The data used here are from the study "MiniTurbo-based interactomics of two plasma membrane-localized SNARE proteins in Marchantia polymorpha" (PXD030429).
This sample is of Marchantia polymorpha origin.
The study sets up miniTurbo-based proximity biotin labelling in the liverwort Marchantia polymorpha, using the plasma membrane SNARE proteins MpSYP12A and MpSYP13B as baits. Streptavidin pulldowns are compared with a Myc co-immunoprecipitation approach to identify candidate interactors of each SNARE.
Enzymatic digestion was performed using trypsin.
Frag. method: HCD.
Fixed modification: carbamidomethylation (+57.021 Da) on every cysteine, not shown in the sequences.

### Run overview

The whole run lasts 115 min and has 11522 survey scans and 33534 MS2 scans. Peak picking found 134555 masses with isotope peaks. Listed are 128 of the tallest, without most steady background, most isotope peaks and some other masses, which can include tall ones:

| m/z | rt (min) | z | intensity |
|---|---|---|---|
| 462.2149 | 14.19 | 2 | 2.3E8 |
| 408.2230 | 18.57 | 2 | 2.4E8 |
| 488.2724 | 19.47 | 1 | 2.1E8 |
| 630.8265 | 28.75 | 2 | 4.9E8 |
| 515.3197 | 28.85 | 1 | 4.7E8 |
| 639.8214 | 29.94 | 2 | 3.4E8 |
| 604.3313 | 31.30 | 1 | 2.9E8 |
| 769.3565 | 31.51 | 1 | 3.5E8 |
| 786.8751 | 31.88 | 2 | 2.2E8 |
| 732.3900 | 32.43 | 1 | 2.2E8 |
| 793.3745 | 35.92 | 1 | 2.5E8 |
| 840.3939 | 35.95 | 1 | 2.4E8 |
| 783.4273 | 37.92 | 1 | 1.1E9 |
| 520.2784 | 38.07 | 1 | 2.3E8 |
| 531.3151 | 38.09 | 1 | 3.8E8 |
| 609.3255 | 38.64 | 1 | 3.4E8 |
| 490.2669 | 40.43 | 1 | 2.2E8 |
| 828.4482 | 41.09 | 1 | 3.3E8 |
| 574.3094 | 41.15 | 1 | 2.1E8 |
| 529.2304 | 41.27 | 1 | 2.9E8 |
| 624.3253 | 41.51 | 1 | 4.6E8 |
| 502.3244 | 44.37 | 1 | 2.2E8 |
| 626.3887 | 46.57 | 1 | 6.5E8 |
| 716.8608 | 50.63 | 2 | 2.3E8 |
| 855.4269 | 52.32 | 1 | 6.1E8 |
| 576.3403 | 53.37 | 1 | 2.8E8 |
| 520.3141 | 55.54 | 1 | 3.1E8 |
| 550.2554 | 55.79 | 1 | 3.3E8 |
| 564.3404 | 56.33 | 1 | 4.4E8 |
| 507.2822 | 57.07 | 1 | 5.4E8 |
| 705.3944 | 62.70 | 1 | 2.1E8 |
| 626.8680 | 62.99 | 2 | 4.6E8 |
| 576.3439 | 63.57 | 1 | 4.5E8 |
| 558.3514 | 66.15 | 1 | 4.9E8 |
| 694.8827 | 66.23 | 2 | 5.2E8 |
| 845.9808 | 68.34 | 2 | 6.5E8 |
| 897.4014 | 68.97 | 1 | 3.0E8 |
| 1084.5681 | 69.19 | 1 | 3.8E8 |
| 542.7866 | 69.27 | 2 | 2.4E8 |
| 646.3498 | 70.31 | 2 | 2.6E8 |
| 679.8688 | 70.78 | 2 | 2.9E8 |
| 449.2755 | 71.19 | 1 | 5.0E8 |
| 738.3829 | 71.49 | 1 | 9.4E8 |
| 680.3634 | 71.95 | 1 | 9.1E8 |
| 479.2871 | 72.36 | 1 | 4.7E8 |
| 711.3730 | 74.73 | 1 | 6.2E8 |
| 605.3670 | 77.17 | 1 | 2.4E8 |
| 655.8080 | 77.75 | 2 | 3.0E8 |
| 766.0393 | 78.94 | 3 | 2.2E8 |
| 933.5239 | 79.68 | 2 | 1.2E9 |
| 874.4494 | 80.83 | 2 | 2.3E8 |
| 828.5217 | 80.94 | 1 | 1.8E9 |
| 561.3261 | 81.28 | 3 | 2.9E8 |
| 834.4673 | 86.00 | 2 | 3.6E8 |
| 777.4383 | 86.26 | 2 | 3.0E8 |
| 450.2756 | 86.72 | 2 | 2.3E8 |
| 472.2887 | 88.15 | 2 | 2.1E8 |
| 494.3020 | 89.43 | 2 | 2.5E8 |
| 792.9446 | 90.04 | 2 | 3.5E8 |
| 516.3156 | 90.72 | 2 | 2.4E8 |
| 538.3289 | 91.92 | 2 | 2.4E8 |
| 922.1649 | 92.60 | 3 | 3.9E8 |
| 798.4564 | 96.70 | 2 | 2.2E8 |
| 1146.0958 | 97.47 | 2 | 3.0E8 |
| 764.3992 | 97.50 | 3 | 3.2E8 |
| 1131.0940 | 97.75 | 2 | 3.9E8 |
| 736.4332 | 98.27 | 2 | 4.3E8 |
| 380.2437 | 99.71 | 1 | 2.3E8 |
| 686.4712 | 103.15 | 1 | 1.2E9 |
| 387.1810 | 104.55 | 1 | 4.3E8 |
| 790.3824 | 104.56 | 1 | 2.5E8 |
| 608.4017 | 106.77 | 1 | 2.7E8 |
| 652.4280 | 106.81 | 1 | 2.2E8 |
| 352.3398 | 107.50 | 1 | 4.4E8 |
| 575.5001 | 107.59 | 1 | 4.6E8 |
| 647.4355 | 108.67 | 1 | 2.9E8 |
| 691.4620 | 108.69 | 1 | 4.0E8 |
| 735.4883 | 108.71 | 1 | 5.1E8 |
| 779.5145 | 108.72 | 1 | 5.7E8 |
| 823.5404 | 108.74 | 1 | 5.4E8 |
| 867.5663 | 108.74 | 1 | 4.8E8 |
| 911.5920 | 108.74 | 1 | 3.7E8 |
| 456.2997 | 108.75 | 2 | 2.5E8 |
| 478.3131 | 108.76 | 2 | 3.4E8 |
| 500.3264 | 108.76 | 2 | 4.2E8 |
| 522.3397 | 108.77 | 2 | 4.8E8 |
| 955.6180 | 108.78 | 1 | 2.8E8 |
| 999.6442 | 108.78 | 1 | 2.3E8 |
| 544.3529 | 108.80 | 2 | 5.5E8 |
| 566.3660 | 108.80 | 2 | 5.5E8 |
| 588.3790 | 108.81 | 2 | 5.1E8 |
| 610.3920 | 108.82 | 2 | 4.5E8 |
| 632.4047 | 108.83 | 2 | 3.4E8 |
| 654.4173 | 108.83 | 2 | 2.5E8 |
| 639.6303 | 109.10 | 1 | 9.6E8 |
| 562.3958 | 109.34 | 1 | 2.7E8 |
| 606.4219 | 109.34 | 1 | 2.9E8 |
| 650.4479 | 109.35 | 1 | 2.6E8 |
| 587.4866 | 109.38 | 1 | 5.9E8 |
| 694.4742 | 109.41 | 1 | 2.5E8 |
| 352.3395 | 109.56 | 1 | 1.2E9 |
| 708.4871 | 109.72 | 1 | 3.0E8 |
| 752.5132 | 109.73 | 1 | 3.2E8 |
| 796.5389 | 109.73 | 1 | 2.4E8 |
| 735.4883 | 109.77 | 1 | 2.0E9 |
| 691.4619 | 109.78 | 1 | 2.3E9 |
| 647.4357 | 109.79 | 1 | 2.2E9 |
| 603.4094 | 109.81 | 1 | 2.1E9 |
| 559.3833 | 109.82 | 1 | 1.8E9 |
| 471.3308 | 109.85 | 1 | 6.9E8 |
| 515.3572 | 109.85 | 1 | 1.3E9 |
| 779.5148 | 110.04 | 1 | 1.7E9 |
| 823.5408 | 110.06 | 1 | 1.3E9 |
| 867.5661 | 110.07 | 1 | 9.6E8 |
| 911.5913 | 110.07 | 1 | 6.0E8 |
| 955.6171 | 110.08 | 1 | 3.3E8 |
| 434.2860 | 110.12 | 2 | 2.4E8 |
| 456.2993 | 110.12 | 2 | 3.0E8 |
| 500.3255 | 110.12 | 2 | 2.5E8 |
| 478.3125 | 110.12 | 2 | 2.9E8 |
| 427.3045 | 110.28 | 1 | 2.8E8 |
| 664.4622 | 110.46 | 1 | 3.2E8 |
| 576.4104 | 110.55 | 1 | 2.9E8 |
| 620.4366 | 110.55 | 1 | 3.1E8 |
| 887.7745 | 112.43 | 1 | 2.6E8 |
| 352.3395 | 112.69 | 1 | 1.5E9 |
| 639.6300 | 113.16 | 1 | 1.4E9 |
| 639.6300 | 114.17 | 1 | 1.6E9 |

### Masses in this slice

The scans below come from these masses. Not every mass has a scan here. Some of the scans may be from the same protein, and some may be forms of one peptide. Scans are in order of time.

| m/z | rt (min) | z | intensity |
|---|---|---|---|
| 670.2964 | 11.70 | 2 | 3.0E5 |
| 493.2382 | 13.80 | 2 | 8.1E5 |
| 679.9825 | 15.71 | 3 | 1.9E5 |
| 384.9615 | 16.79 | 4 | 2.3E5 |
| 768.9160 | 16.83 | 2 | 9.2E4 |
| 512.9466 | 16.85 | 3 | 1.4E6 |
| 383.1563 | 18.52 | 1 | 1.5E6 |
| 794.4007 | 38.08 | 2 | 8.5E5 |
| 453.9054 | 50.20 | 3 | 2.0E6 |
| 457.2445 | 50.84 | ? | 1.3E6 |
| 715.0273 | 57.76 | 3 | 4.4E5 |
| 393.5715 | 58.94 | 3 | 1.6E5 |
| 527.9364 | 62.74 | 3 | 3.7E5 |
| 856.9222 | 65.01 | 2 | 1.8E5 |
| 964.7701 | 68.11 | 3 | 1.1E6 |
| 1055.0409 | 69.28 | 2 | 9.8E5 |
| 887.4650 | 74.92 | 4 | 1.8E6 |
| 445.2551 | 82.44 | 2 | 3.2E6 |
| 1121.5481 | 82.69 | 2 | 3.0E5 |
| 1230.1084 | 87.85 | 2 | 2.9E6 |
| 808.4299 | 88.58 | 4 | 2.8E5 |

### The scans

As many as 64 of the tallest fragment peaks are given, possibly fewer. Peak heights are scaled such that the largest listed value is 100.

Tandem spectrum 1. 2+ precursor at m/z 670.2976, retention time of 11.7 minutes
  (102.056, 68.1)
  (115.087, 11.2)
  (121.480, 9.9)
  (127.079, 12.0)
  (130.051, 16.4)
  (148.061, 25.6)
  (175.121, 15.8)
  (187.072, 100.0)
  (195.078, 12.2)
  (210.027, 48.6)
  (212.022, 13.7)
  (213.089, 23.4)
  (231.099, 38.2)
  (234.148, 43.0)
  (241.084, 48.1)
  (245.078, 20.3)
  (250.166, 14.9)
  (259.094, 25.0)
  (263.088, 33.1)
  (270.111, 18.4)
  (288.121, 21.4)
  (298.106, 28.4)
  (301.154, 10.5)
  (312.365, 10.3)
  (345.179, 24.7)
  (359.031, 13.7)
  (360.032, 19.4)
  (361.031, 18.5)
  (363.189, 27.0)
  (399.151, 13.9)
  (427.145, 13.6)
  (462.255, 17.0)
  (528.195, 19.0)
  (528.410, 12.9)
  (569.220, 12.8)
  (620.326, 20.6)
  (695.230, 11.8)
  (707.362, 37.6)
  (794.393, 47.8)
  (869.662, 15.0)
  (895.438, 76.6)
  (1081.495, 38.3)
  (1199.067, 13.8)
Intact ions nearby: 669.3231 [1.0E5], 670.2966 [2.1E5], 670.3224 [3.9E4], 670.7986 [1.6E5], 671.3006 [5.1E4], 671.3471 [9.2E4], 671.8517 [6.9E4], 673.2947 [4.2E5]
Fragment assignments:
mz,ion
234.15,y2+ +SK
363.19,y3+ +E
462.26,y4+ +V
620.33,y6+ +SA
707.36,y7+ +S
794.39,y8+ +S
895.44,y9+ +T
1081.50,y11+ +GE
259.09,b2+ +EE
345.18,y3-H2O+
241.08,b2-H2O+
298.11,b3-H2O+
427.15,b4-H2O+
528.20,b5-H2O+
102.06,a1+
231.10,a2+
288.12,a3+
187.07,int. EG
Leading candidate: EEGETSSSAVESK
Probability correct: 99%
Other contenders: n/a

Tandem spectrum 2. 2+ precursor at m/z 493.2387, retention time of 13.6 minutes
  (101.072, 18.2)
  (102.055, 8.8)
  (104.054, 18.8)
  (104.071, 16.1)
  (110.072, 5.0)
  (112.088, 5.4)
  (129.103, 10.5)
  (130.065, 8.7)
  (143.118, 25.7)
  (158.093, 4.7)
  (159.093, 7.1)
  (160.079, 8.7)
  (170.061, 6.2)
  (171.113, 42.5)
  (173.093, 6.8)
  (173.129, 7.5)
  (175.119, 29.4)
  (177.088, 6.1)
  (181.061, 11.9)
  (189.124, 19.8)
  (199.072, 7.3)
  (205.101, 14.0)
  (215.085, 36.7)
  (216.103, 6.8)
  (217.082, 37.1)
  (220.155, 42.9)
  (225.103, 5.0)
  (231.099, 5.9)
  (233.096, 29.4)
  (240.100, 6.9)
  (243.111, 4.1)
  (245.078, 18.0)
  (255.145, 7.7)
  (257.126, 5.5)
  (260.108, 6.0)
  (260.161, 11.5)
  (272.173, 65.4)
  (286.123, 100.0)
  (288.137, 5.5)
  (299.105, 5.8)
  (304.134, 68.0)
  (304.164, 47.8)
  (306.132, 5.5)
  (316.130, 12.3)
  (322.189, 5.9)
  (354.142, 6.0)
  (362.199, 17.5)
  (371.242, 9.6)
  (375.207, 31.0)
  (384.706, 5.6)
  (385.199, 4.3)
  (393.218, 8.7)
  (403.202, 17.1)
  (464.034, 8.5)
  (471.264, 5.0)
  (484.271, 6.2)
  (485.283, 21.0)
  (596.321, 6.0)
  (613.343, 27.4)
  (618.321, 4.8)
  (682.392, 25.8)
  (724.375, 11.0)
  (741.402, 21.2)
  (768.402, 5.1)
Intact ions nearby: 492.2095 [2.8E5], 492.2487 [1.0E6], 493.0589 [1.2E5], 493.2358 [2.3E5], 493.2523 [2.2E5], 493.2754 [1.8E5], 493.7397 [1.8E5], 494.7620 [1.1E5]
Fragment assignments:
mz,ion
175.12,y1+ +R
272.17,y2+ +P
371.24,y3+ +V
485.28,y4+ +N
613.34,y5+ +Q
741.40,y6+ +Q
245.08,b2+ +DE
158.09,y1-NH3+
255.15,y2-NH3+
596.32,y5-NH3+
724.38,y6-NH3+
217.08,a2+
101.07,Imm-Q
102.06,Imm-E
112.09,Imm-R-NH3
Leading candidate: DEQQNVPR
Probability correct: 99%
Other contenders: n/a

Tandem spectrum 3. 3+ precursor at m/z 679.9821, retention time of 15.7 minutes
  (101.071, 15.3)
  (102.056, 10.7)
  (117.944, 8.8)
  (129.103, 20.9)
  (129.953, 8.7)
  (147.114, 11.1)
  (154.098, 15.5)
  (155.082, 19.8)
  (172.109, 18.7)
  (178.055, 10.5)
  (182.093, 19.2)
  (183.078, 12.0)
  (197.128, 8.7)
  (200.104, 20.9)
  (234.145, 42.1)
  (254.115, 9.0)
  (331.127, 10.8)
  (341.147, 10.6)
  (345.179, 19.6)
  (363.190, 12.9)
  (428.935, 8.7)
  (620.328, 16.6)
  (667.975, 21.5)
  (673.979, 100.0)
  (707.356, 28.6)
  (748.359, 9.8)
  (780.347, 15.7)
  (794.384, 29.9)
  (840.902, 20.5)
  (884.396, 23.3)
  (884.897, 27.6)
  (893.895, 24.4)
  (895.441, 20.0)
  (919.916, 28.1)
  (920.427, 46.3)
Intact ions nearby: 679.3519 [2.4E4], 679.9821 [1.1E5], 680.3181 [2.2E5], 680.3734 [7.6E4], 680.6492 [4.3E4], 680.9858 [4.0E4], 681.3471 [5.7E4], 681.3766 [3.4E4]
Compared with scan 1, the neutral mass is about 698.34 Da heavier. Shared peaks include that scan's y2+, y3+, y6+, y7+, y8+ and y9+.
Fragment assignments:
mz,ion
147.11,y1+ +K
234.15,y2+ +S
363.19,y3+ +E
620.33,y6+ +SAV
707.36,y7+ +S
794.38,y8+ +S
895.44,y9+ +T
748.36,y14++
840.90,y16++ +GQ
884.40,y17++ +S
919.92,y18++ +A
200.10,b2+ +QA
129.10,y1-H2O+
345.18,y3-H2O+
182.09,b2-H2O+
183.08,b2-NH3+
254.12,b3-NH3+
341.15,b4-NH3+
780.35,b16-NH3++
893.90,b18-H2O++
101.07,a1+
172.11,a2+
673.98,p-H2O+++
102.06,Imm-E
884.90,y17++ isotope
Leading candidate: QAASGQREEGETSSSAVESK
Probability correct: 99%
Other contenders: n/a

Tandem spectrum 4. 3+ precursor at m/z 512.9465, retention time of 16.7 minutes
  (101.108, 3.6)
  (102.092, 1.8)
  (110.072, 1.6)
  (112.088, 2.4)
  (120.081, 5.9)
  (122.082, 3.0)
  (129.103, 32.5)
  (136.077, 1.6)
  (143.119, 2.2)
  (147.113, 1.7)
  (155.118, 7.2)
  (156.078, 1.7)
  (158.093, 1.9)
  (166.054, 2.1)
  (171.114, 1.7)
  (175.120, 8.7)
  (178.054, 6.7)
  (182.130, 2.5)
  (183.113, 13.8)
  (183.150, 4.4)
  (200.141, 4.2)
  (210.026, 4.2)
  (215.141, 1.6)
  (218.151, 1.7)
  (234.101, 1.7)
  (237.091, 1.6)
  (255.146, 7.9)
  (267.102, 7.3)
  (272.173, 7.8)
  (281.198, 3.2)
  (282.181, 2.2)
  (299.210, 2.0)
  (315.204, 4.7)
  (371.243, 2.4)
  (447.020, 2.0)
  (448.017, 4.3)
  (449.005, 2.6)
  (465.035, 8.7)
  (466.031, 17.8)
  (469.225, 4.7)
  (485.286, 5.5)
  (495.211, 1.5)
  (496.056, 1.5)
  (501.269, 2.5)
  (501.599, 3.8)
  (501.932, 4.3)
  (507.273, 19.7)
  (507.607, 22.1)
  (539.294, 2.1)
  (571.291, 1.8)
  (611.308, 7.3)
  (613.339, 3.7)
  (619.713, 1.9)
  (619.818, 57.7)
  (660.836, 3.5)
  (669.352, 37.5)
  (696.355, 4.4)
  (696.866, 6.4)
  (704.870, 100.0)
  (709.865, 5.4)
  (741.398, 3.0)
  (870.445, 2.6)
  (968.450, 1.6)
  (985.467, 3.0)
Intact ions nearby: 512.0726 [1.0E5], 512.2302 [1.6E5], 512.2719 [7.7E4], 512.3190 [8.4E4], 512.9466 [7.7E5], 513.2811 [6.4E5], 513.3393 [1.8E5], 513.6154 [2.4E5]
Compared with scan 2, this peptide measures about 551.35 Da heavier. Recurring here: scan 2's y1+, y2+, y3+, y4+, y5+ and y6+.
Fragment assignments:
mz,ion
175.12,y1+ +R
272.17,y2+ +P
371.24,y3+ +V
485.29,y4+ +N
613.34,y5+ +Q
741.40,y6+ +Q
870.45,y7+ +E
985.47,y8+ +D
571.29,y9++ +R
619.82,y10++ +P
669.35,y11++ +V
704.87,y12++ +A
200.14,b2+ +KA
299.21,b3+ +V
158.09,y1-NH3+
255.15,y2-NH3+
968.45,y8-NH3+
611.31,y10-NH3++
660.84,y11-NH3++
696.36,y12-NH3++
182.13,b2-H2O+
183.11,b2-NH3+
281.20,b3-H2O+
282.18,b3-NH3+
101.11,a1+
507.27,p-NH3+++
143.12,int. AV-CO
171.11,int. AV
112.09,Imm-R-NH3
507.61,p-NH3+++ isotope
Leading candidate: KAVPRDEQQNVPR
Probability correct: 99%
Other contenders: n/a

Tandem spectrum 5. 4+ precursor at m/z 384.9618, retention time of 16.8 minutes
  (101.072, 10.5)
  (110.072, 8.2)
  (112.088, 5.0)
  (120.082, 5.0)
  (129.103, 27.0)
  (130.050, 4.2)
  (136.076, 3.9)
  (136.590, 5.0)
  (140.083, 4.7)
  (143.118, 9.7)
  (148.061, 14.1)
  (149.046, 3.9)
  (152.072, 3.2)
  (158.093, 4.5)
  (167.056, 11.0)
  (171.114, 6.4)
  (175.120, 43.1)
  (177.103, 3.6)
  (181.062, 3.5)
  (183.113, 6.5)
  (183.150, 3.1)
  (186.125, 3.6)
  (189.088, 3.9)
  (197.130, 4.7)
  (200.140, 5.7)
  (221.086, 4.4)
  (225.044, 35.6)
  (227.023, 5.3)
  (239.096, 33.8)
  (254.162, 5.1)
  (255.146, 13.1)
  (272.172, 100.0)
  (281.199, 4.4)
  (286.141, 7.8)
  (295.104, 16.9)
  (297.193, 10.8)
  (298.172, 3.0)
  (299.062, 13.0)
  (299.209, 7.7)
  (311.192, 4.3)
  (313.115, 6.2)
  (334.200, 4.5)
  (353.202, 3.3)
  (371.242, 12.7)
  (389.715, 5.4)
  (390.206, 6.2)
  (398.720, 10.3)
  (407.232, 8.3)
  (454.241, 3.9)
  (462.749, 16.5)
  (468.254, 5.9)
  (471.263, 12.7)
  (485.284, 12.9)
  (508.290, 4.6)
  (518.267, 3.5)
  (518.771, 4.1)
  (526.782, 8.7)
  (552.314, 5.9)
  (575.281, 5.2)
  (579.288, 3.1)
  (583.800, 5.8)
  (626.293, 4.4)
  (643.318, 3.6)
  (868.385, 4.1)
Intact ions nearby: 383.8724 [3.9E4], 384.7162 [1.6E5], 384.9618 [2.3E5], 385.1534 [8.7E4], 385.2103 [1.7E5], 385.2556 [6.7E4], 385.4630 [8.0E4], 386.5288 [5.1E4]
Same neutral mass as scan 4, at another charge and at about the same time. Shared peaks include scan 4's b2+, b3+, y1+, y2+, y3+ and y4+.
Fragment assignments:
mz,ion
175.12,y1+ +R
272.17,y2+ +P
136.59,y2++
371.24,y3+ +V
186.13,y3++
485.28,y4+ +N
200.14,b2+ +KA
299.21,b3+ +V
334.20,b6++ +PRD
398.72,b7++ +E
462.75,b8++ +Q
526.78,b9++ +Q
583.80,b10++ +N
158.09,y1-NH3+
254.16,y2-H2O+
255.15,y2-NH3+
468.25,y4-NH3+
183.11,b2-NH3+
281.20,b3-H2O+
389.72,b7-H2O++
390.21,b7-NH3++
454.24,b8-NH3++
518.27,b9-NH3++
575.28,b10-NH3++
143.12,int. AV-CO
171.11,int. AV
197.13,int. VP
626.29,int. PRDEQ
101.07,Imm-Q
112.09,Imm-R-NH3
518.77,b9-NH3++ isotope
Leading candidate: KAVPRDEQQNVPR
Probability correct: 99%
Other contenders: n/a

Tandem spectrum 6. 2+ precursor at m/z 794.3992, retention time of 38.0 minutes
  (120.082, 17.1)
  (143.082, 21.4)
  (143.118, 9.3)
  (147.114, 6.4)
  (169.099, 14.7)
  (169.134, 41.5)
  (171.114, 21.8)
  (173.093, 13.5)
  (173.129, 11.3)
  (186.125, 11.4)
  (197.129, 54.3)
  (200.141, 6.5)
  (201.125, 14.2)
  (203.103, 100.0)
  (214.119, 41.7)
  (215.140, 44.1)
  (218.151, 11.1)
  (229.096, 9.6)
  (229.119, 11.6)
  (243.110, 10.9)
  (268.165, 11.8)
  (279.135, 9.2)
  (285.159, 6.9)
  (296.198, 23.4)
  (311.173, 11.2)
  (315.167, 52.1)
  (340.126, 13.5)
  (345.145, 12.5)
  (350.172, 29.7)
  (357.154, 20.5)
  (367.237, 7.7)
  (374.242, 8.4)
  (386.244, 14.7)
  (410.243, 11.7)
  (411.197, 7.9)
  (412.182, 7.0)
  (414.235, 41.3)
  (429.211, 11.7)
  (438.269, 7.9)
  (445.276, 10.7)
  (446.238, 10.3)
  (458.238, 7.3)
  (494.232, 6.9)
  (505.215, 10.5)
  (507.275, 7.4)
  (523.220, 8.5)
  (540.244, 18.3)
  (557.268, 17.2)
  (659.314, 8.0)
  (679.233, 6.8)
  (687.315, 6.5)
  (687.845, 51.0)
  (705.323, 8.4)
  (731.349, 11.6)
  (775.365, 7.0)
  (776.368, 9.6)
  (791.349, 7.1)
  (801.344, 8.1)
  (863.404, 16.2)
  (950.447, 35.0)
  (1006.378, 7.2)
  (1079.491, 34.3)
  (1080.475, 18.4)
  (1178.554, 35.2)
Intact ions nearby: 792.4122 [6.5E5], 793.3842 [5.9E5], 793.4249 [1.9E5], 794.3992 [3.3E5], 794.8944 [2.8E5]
Fragment assignments:
mz,ion
147.11,y1+ +K
218.15,y2+ +A
374.24,y4+ +GV
445.28,y5+ +A
776.37,y8+ +SDE
863.40,y9+ +S
950.45,y10+ +S
1079.49,y11+ +E
540.24,y11++
1178.55,y12+ +V
687.85,y14++ +PV
143.08,b2+ +AA
214.12,b3+ +A
311.17,b4+ +P
410.24,b5+ +V
200.14,y2-H2O+
201.13,y2-NH3+
186.13,a3+
268.17,int. APV
296.20,int. PVV
367.24,int. APVV
Leading candidate: AAAPVVESSSDEAGVAK
Probability correct: 99%
Other contenders: n/a

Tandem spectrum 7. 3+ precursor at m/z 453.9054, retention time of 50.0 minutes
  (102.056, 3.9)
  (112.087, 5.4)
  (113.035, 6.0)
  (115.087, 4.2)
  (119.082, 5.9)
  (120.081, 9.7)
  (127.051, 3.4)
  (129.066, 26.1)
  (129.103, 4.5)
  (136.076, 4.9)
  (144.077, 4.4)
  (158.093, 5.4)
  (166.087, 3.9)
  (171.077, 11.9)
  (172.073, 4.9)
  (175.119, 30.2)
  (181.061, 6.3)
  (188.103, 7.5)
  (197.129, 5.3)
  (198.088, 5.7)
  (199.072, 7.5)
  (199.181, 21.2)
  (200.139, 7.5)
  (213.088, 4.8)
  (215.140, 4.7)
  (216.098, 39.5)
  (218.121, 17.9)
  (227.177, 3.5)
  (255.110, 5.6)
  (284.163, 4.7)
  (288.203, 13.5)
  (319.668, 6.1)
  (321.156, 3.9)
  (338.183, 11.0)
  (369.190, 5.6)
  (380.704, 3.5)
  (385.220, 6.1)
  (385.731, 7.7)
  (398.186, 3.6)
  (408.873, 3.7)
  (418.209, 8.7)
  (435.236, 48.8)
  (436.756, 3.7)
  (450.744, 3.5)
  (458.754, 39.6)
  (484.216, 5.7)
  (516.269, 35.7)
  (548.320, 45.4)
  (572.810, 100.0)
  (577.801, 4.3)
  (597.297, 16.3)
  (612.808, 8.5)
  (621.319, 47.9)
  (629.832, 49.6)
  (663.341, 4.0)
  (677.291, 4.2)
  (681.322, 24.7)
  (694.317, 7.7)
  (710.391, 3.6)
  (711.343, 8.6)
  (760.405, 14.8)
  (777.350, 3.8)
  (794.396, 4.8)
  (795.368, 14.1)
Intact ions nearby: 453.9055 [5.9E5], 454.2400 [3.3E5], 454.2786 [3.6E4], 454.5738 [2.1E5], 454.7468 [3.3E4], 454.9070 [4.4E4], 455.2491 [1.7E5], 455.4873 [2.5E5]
Fragment assignments:
mz,ion
175.12,y1+ +R
338.18,y2+ +Y
435.24,y3+ +P
218.12,y3++
548.32,y4+ +L
663.34,y5+ +D
760.41,y6+ +P
380.70,y6++
458.75,y7++ +R
516.27,y8++ +D
572.81,y9++ +L
629.83,y10++ +N
216.10,b2+ +TN
158.09,y1-NH3+
321.16,y2-NH3+
418.21,y3-NH3+
621.32,y10-NH3++
198.09,b2-H2O+
199.07,b2-NH3+
795.37,b7-NH3+
398.19,b7-NH3++
188.10,a2+
213.09,int. PD
369.19,int. DRP
385.22,int. LDR
484.22,int. DRPD
112.09,Imm-R-NH3
136.08,Imm-Y
Leading candidate: TNLDRPDLPYR
Probability correct: 99%
Other contenders: n/a

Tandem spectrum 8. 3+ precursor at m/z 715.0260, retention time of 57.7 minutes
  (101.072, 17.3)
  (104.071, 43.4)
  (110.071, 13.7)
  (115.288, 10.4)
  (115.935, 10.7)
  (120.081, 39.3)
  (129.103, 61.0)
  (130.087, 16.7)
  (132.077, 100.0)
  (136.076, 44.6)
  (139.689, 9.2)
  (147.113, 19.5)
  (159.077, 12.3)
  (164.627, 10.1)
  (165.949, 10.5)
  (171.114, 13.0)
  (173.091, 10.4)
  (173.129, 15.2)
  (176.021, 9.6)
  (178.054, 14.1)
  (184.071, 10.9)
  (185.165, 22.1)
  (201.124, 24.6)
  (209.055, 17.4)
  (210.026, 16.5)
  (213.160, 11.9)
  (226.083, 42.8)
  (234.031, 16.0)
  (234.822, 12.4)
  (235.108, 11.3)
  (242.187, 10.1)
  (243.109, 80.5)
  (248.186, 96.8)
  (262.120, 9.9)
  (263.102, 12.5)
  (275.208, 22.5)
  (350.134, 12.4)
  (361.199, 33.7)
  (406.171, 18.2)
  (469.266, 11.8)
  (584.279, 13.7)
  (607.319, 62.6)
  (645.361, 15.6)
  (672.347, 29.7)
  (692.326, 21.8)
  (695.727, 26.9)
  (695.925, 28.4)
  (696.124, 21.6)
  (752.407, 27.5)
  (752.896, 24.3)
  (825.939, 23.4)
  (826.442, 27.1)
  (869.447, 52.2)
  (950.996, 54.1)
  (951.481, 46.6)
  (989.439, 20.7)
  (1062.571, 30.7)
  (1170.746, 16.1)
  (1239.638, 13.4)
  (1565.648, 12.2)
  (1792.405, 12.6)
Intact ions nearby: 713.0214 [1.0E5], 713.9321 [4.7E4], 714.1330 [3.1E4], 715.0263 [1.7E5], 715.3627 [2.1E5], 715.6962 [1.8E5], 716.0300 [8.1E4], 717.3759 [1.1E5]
Fragment assignments:
mz,ion
147.11,y1+ +K
275.21,y2+ +K
1062.57,y9+
645.36,y11++ +NI
752.41,y13++ +DV
825.94,y14++ +F
869.45,y15++ +S
951.00,y16++ +Y
243.11,b2+ +NQ
406.17,b3+ +Y
129.10,y1-H2O+
130.09,y1-NH3+
226.08,b2-NH3+
350.13,int. SFD
101.07,Imm-Q
120.08,Imm-F
136.08,Imm-Y
826.44,y14++ isotope
Leading candidate: NQYSFDVNIDSNKTEIKK
Probability correct: 90%
Other contenders: n/a

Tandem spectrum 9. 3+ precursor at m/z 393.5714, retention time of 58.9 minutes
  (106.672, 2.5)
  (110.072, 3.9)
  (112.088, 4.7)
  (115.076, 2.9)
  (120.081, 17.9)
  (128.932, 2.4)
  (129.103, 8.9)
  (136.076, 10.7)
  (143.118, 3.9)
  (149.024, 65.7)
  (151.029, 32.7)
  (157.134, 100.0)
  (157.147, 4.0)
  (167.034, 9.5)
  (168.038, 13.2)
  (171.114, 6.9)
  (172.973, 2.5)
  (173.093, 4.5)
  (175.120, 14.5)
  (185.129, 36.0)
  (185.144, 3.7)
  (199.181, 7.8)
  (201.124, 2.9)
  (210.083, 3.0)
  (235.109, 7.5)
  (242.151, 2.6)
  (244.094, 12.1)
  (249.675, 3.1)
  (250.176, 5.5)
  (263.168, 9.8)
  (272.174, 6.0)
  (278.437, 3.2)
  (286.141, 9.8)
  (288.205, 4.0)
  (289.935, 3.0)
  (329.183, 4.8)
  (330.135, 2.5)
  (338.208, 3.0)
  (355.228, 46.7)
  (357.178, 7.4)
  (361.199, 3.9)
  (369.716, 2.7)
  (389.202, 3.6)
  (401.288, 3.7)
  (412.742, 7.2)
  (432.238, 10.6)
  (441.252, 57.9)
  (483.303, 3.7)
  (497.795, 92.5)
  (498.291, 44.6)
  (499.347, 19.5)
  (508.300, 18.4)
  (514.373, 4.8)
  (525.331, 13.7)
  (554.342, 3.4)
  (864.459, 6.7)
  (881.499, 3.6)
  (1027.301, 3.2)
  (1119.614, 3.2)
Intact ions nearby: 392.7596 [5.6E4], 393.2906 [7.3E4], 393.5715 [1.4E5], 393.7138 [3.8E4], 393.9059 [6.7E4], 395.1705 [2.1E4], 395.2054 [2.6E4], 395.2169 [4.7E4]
Fragment assignments:
mz,ion
175.12,y1+ +R
272.17,y2+ +P
525.33,y4+ +PR
263.17,y4++
412.74,y7++ +DAL
881.50,y8+ +G
441.25,y8++
497.80,y9++ +L
554.34,y10++ +L
185.13,b2+ +AL
508.30,y4-NH3+
157.13,a2+
143.12,int. LG-CO
171.11,int. LG
244.09,int. GDA
286.14,int. LGD
357.18,int. LGDA
112.09,Imm-R-NH3
Leading candidate: ALLGDALPRPR
Probability correct: 99%
Other contenders: n/a

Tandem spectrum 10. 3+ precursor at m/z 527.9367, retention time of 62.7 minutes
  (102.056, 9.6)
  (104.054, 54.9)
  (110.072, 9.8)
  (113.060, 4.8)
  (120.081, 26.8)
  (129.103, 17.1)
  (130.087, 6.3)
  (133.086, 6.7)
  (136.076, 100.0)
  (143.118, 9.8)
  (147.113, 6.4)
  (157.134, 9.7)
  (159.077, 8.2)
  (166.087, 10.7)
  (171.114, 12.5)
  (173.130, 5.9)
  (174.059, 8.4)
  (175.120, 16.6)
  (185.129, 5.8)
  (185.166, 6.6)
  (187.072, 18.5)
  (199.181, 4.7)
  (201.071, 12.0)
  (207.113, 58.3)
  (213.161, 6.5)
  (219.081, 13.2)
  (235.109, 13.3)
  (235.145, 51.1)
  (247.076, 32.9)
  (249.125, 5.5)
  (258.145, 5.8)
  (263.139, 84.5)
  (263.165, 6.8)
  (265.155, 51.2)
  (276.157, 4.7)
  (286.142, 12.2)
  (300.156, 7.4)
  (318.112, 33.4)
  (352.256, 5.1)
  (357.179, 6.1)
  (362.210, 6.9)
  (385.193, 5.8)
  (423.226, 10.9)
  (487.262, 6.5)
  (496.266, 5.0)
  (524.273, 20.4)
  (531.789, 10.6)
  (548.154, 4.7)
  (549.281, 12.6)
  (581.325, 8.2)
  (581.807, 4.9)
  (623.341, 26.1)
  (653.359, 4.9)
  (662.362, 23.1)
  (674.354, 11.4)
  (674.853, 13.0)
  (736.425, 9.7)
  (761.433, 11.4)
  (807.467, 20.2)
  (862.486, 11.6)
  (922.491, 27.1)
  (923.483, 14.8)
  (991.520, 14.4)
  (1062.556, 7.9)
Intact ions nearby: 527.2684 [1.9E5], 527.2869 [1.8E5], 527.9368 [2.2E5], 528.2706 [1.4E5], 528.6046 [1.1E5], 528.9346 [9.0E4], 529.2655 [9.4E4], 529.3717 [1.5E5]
Fragment assignments:
mz,ion
175.12,y1+ +R
549.28,y4+ +MKD
662.36,y5+ +I
761.43,y6+ +V
862.49,y7+ +T
991.52,y8+ +E
496.27,y8++
1062.56,y9+ +A
531.79,y9++
581.33,y10++ +V
674.35,y12++ +GE
235.11,b2+ +AY
423.23,y7-NH3++
487.26,y8-H2O++
207.11,a2+
286.14,int. GEV
300.16,int. EVA
357.18,int. GEVA
102.06,Imm-E
104.05,Imm-M
136.08,Imm-Y
674.85,y12++ isotope
Leading candidate: AYGEVAETVIMKDR
Probability correct: 99%
Other contenders: n/a

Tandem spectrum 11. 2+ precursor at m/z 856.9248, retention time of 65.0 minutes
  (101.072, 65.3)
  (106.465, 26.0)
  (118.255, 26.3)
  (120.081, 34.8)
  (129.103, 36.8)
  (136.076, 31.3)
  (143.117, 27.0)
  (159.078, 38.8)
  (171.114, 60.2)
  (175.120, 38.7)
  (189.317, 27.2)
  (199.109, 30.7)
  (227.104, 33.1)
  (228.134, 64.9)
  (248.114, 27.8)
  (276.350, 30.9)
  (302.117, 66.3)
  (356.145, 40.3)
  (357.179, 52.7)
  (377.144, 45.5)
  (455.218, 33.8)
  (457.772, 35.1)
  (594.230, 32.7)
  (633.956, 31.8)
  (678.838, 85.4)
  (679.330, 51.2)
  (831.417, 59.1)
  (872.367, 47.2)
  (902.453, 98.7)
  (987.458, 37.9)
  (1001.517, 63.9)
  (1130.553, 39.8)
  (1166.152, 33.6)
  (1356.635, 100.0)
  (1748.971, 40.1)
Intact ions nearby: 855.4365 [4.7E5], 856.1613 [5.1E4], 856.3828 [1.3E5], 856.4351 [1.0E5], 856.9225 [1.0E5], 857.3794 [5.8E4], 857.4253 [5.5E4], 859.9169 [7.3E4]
Fragment assignments:
mz,ion
175.12,y1+ +R
831.42,y7+
902.45,y8+ +A
1001.52,y9+ +V
1130.55,y10+ +E
678.84,y12++ +PE
171.11,b2+ +VA
228.13,b3+ +G
357.18,b4+ +E
143.12,a2+
356.15,int. EPE
Leading candidate: VAGEPEEVAADEELVR
Probability correct: 99%
Other contenders: n/a

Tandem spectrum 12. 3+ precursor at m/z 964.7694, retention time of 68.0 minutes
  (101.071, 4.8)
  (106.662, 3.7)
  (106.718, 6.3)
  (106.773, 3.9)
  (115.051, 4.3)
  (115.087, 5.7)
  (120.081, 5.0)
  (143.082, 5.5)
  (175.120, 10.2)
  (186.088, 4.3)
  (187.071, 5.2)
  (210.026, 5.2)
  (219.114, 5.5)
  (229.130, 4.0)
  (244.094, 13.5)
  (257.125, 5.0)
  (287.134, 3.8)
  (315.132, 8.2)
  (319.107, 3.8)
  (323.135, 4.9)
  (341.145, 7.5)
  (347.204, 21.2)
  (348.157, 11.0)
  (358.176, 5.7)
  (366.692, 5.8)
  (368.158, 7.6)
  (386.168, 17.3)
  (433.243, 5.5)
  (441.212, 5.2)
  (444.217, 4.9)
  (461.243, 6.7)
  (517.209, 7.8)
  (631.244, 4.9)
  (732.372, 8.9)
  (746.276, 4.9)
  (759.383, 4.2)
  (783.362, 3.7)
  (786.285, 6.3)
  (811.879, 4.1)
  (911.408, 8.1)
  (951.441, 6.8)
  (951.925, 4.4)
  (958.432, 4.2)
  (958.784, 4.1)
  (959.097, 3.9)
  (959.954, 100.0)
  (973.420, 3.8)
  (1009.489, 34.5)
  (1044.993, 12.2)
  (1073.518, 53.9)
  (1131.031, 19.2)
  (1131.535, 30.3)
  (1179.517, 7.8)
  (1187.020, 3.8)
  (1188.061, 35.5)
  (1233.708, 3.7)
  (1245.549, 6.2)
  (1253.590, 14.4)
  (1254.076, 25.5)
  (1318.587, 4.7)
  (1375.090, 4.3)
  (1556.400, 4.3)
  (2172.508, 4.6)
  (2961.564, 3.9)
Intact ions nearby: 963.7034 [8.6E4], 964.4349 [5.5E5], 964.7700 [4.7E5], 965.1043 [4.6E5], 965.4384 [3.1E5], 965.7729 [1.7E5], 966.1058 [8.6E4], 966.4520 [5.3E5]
Fragment assignments:
mz,ion
175.12,y1+ +R
347.20,y3+ +TA
732.37,y6+ +RND
366.69,y6++
959.95,y17++
1009.49,y18++ +V
1044.99,y19++ +A
1073.52,y20++ +G
1131.03,y21++ +D
1188.06,y22++ +N
143.08,b2+ +AA
257.13,b4+ +GG
386.17,b5+ +E
517.21,b6+ +M
631.24,b7+ +N
746.28,b8+ +D
973.42,b11+ +GAV
229.13,y2-NH3+
444.22,y4-H2O+
358.18,y6-NH3++
951.44,y17-NH3++
368.16,b5-H2O+
786.29,b9-NH3+
115.09,a2+
958.43,p-H2O+++
115.05,int. GG
186.09,int. AGG
187.07,int. GE
244.09,int. EN
315.13,int. AGGE
1131.54,y21++ isotope
Leading candidate: AAGGEMNDGAVPSAVMTEENIDRNDTAR picked at isotope +1
Probability correct: 90%
Other contenders: n/a

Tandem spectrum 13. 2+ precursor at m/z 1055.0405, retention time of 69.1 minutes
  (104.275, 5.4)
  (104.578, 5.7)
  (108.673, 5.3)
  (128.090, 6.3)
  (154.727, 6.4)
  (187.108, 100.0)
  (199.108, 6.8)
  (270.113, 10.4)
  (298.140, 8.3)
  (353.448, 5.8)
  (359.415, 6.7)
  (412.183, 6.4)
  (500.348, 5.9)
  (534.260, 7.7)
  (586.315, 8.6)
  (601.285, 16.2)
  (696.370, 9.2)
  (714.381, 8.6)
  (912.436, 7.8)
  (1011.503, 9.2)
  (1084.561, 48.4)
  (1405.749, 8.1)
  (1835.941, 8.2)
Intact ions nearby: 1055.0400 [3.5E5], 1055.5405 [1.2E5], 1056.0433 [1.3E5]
Fragment assignments:
mz,ion
187.11,y2+ +PA
586.32,b6+
714.38,b7+ +Q
1011.50,b10+ +PEA
298.14,y3-H2O+
696.37,b7-H2O+
199.11,int. TP
601.29,int. PTTTAE
Leading candidate: TLATQAQPEAPLTPTTTAEPA
Probability correct: 60%
Other contenders: something unlisted - 40%

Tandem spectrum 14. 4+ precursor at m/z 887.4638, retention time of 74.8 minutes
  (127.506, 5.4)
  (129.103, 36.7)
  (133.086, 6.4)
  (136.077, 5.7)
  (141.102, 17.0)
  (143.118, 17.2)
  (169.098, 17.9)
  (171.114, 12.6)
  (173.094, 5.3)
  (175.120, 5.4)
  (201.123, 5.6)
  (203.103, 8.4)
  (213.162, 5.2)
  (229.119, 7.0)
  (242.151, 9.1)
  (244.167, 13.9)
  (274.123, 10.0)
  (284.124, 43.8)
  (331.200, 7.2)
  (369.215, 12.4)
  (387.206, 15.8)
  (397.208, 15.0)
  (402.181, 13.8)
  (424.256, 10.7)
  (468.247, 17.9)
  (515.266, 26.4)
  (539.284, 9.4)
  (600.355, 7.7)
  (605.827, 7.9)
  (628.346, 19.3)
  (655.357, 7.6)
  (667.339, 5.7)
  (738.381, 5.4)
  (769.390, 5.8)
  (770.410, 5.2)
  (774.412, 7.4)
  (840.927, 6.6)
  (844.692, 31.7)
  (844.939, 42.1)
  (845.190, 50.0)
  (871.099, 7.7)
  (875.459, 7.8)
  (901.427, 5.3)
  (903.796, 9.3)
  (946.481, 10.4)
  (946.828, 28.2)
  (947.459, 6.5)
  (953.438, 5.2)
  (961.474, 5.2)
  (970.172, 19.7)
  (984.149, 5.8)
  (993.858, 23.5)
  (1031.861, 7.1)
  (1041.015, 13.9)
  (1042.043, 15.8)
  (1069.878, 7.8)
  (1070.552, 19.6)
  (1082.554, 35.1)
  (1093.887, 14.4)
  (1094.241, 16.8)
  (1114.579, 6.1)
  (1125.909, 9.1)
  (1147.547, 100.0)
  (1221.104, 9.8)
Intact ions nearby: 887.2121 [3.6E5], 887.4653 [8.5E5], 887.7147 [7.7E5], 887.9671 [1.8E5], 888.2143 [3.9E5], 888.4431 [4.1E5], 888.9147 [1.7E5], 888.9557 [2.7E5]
Fragment assignments:
mz,ion
244.17,y2+ +PK
331.20,y3+ +S
770.41,y7+
1082.55,y10+ +PSQ
605.83,y11++ +K
655.36,y12++ +V
1041.02,y19++
903.80,y26+++
946.48,y28+++ +GA
970.17,y29+++ +A
993.86,y30+++ +A
1069.88,y32+++ +DL
1125.91,y34+++ +PA
844.69,y34++++
171.11,b2+ +VA
129.10,y1-H2O+
143.12,a2+
284.12,int. PAD
397.21,int. PADL
468.25,int. PADLA
539.28,int. PADLAA
844.94,y34++++ isotope
845.19,y34++++ 2nd isotope
Leading candidate: VAPADLAAGAVGLSSGKPETVDTEVKPSQNPEVSPK picked at isotope +1
Probability correct: 90%
Other contenders: n/a

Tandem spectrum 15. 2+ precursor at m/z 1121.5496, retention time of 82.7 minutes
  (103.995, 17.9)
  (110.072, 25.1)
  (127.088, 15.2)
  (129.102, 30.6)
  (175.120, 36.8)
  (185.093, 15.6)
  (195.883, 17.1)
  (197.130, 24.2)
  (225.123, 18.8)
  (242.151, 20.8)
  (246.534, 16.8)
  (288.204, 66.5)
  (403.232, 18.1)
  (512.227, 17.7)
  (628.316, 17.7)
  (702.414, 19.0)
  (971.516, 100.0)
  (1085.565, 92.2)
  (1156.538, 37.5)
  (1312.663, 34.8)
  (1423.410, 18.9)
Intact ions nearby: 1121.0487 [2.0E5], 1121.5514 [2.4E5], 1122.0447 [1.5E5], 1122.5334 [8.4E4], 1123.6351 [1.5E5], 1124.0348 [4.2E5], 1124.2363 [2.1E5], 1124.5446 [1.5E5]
Fragment assignments:
mz,ion
175.12,y1+ +R
288.20,y2+ +L
403.23,y3+ +D
702.41,y6+ +SVL
971.52,y9+ +PGD
1085.57,y10+ +N
1156.54,b11+
127.09,a2+
185.09,int. PS
242.15,int. LQ
Leading candidate: GPSGEQMELQVNPGDSVLDLR picked at isotope +1
Probability correct: 90%
Other contenders: n/a

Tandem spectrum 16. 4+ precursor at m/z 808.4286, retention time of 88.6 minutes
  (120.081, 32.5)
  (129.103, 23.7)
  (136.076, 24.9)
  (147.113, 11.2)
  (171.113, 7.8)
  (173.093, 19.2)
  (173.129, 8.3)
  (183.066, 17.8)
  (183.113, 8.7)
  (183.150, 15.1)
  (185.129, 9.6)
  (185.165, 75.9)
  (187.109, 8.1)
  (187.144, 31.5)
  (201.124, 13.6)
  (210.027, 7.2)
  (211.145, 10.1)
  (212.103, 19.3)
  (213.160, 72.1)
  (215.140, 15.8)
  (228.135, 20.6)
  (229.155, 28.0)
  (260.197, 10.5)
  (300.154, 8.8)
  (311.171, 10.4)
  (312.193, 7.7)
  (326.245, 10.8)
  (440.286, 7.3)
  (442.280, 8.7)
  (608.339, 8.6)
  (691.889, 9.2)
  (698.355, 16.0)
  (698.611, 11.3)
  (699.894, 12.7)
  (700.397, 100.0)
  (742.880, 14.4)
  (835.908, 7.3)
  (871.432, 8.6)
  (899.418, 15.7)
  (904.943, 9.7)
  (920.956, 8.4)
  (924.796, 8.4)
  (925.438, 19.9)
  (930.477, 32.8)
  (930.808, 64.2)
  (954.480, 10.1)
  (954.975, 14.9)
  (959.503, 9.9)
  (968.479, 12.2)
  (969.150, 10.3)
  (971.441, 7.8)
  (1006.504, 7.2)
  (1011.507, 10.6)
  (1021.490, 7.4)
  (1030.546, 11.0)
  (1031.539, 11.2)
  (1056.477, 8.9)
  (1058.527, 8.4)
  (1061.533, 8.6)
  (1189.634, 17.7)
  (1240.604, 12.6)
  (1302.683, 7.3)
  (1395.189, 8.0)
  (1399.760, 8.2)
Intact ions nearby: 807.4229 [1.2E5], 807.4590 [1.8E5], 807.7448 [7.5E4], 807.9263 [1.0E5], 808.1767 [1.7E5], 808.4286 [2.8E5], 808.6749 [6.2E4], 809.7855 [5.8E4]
Fragment assignments:
mz,ion
147.11,y1+ +K
959.50,y8+
1030.55,y9+ +A
742.88,y13++
835.91,y15++ +GE
871.43,y16++ +A
920.96,y17++ +V
1395.19,y25++
930.48,y25+++
968.48,y26+++ +N
213.16,b2+ +IV
326.25,b3+ +L
440.29,b4+ +N
129.10,y1-H2O+
185.17,a2+
228.14,int. VAG
300.15,int. EVA
311.17,int. PNV
120.08,Imm-F
930.81,y25+++ isotope
Leading candidate: IVLNPNVFTDFKVAGEPEEVAADEELVRK picked at isotope +2
Probability correct: 90%
Other contenders: n/a

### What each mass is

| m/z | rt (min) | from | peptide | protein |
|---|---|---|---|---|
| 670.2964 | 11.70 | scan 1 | EEGETSSSAVESK | Clu domain-containing protein (A0AAF6BQ08) |
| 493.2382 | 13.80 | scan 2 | DEQQNVPR | RRM domain-containing protein (A0A176WDB5) |
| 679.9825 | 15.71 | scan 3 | QAASGQREEGETSSSAVESK | Clu domain-containing protein (A0AAF6BQ08) |
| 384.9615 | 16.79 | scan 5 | KAVPRDEQQNVPR | RRM domain-containing protein (A0A176WDB5) |
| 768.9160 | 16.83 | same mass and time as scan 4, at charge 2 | KAVPRDEQQNVPR | RRM domain-containing protein (A0A176WDB5) |
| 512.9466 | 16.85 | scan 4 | KAVPRDEQQNVPR | RRM domain-containing protein (A0A176WDB5) |
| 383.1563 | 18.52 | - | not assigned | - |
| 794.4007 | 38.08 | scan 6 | AAAPVVESSSDEAGVAK | Clu domain-containing protein (A0AAF6BQ08) |
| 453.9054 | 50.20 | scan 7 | TNLDRPDLPYR | VOC domain-containing protein (A0A176WMS5) |
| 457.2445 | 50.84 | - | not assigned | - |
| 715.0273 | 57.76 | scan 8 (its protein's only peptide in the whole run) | NQYSFDVNIDSNKTEIKK | rpl23 (rests on one peptide) |
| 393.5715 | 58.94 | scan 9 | ALLGDALPRPR | Clu domain-containing protein (A0AAF6BQ08) |
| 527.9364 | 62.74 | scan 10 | AYGEVAETVIMKDR | RRM domain-containing protein (A0A176WDB5) |
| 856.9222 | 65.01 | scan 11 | VAGEPEEVAADEELVR | Clu domain-containing protein (A0AAF6BQ08) |
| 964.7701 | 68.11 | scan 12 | AAGGEMNDGAVPSAVMTEENIDRNDTAR picked at isotope +1 | VOC domain-containing protein (A0A176WMS5) |
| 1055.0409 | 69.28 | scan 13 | TLATQAQPEAPLTPTTTAEPA (uncertain) | VOC domain-containing protein (A0A176WMS5), if the peptide is right |
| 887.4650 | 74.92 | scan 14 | VAPADLAAGAVGLSSGKPETVDTEVKPSQNPEVSPK picked at isotope +1 | Clu domain-containing protein (A0AAF6BQ08) |
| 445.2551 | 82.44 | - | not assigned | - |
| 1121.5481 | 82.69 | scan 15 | GPSGEQMELQVNPGDSVLDLR picked at isotope +1 | Clu domain-containing protein (A0AAF6BQ08) |
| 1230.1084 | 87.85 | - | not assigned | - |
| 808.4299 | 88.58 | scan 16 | IVLNPNVFTDFKVAGEPEEVAADEELVRK picked at isotope +2 | Clu domain-containing protein (A0AAF6BQ08) |

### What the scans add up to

- Scans 1, 3, 6, 9, 11, 14, 15 and 16: 8 peptides of Clu domain-containing protein (Mp_6g08800, A0AAF6BQ08). These scans cover residues 20-55, 58-74, 104-124, 216-235, 768-796 and 1358-1368 of its 1500 residues.
- Scans 2, 4, 5 and 10: 3 peptides of RRM domain-containing protein (AXG93_3617s1200, A0A176WDB5). These scans cover residues 28-41 and 79-91 of its 510 residues.
- Scans 7 and 12: 2 peptides of VOC domain-containing protein (AXG93_2953s1010, A0A176WMS5). These scans cover residues 236-263 and 373-383 of its 468 residues. Scan 13 may belong here too.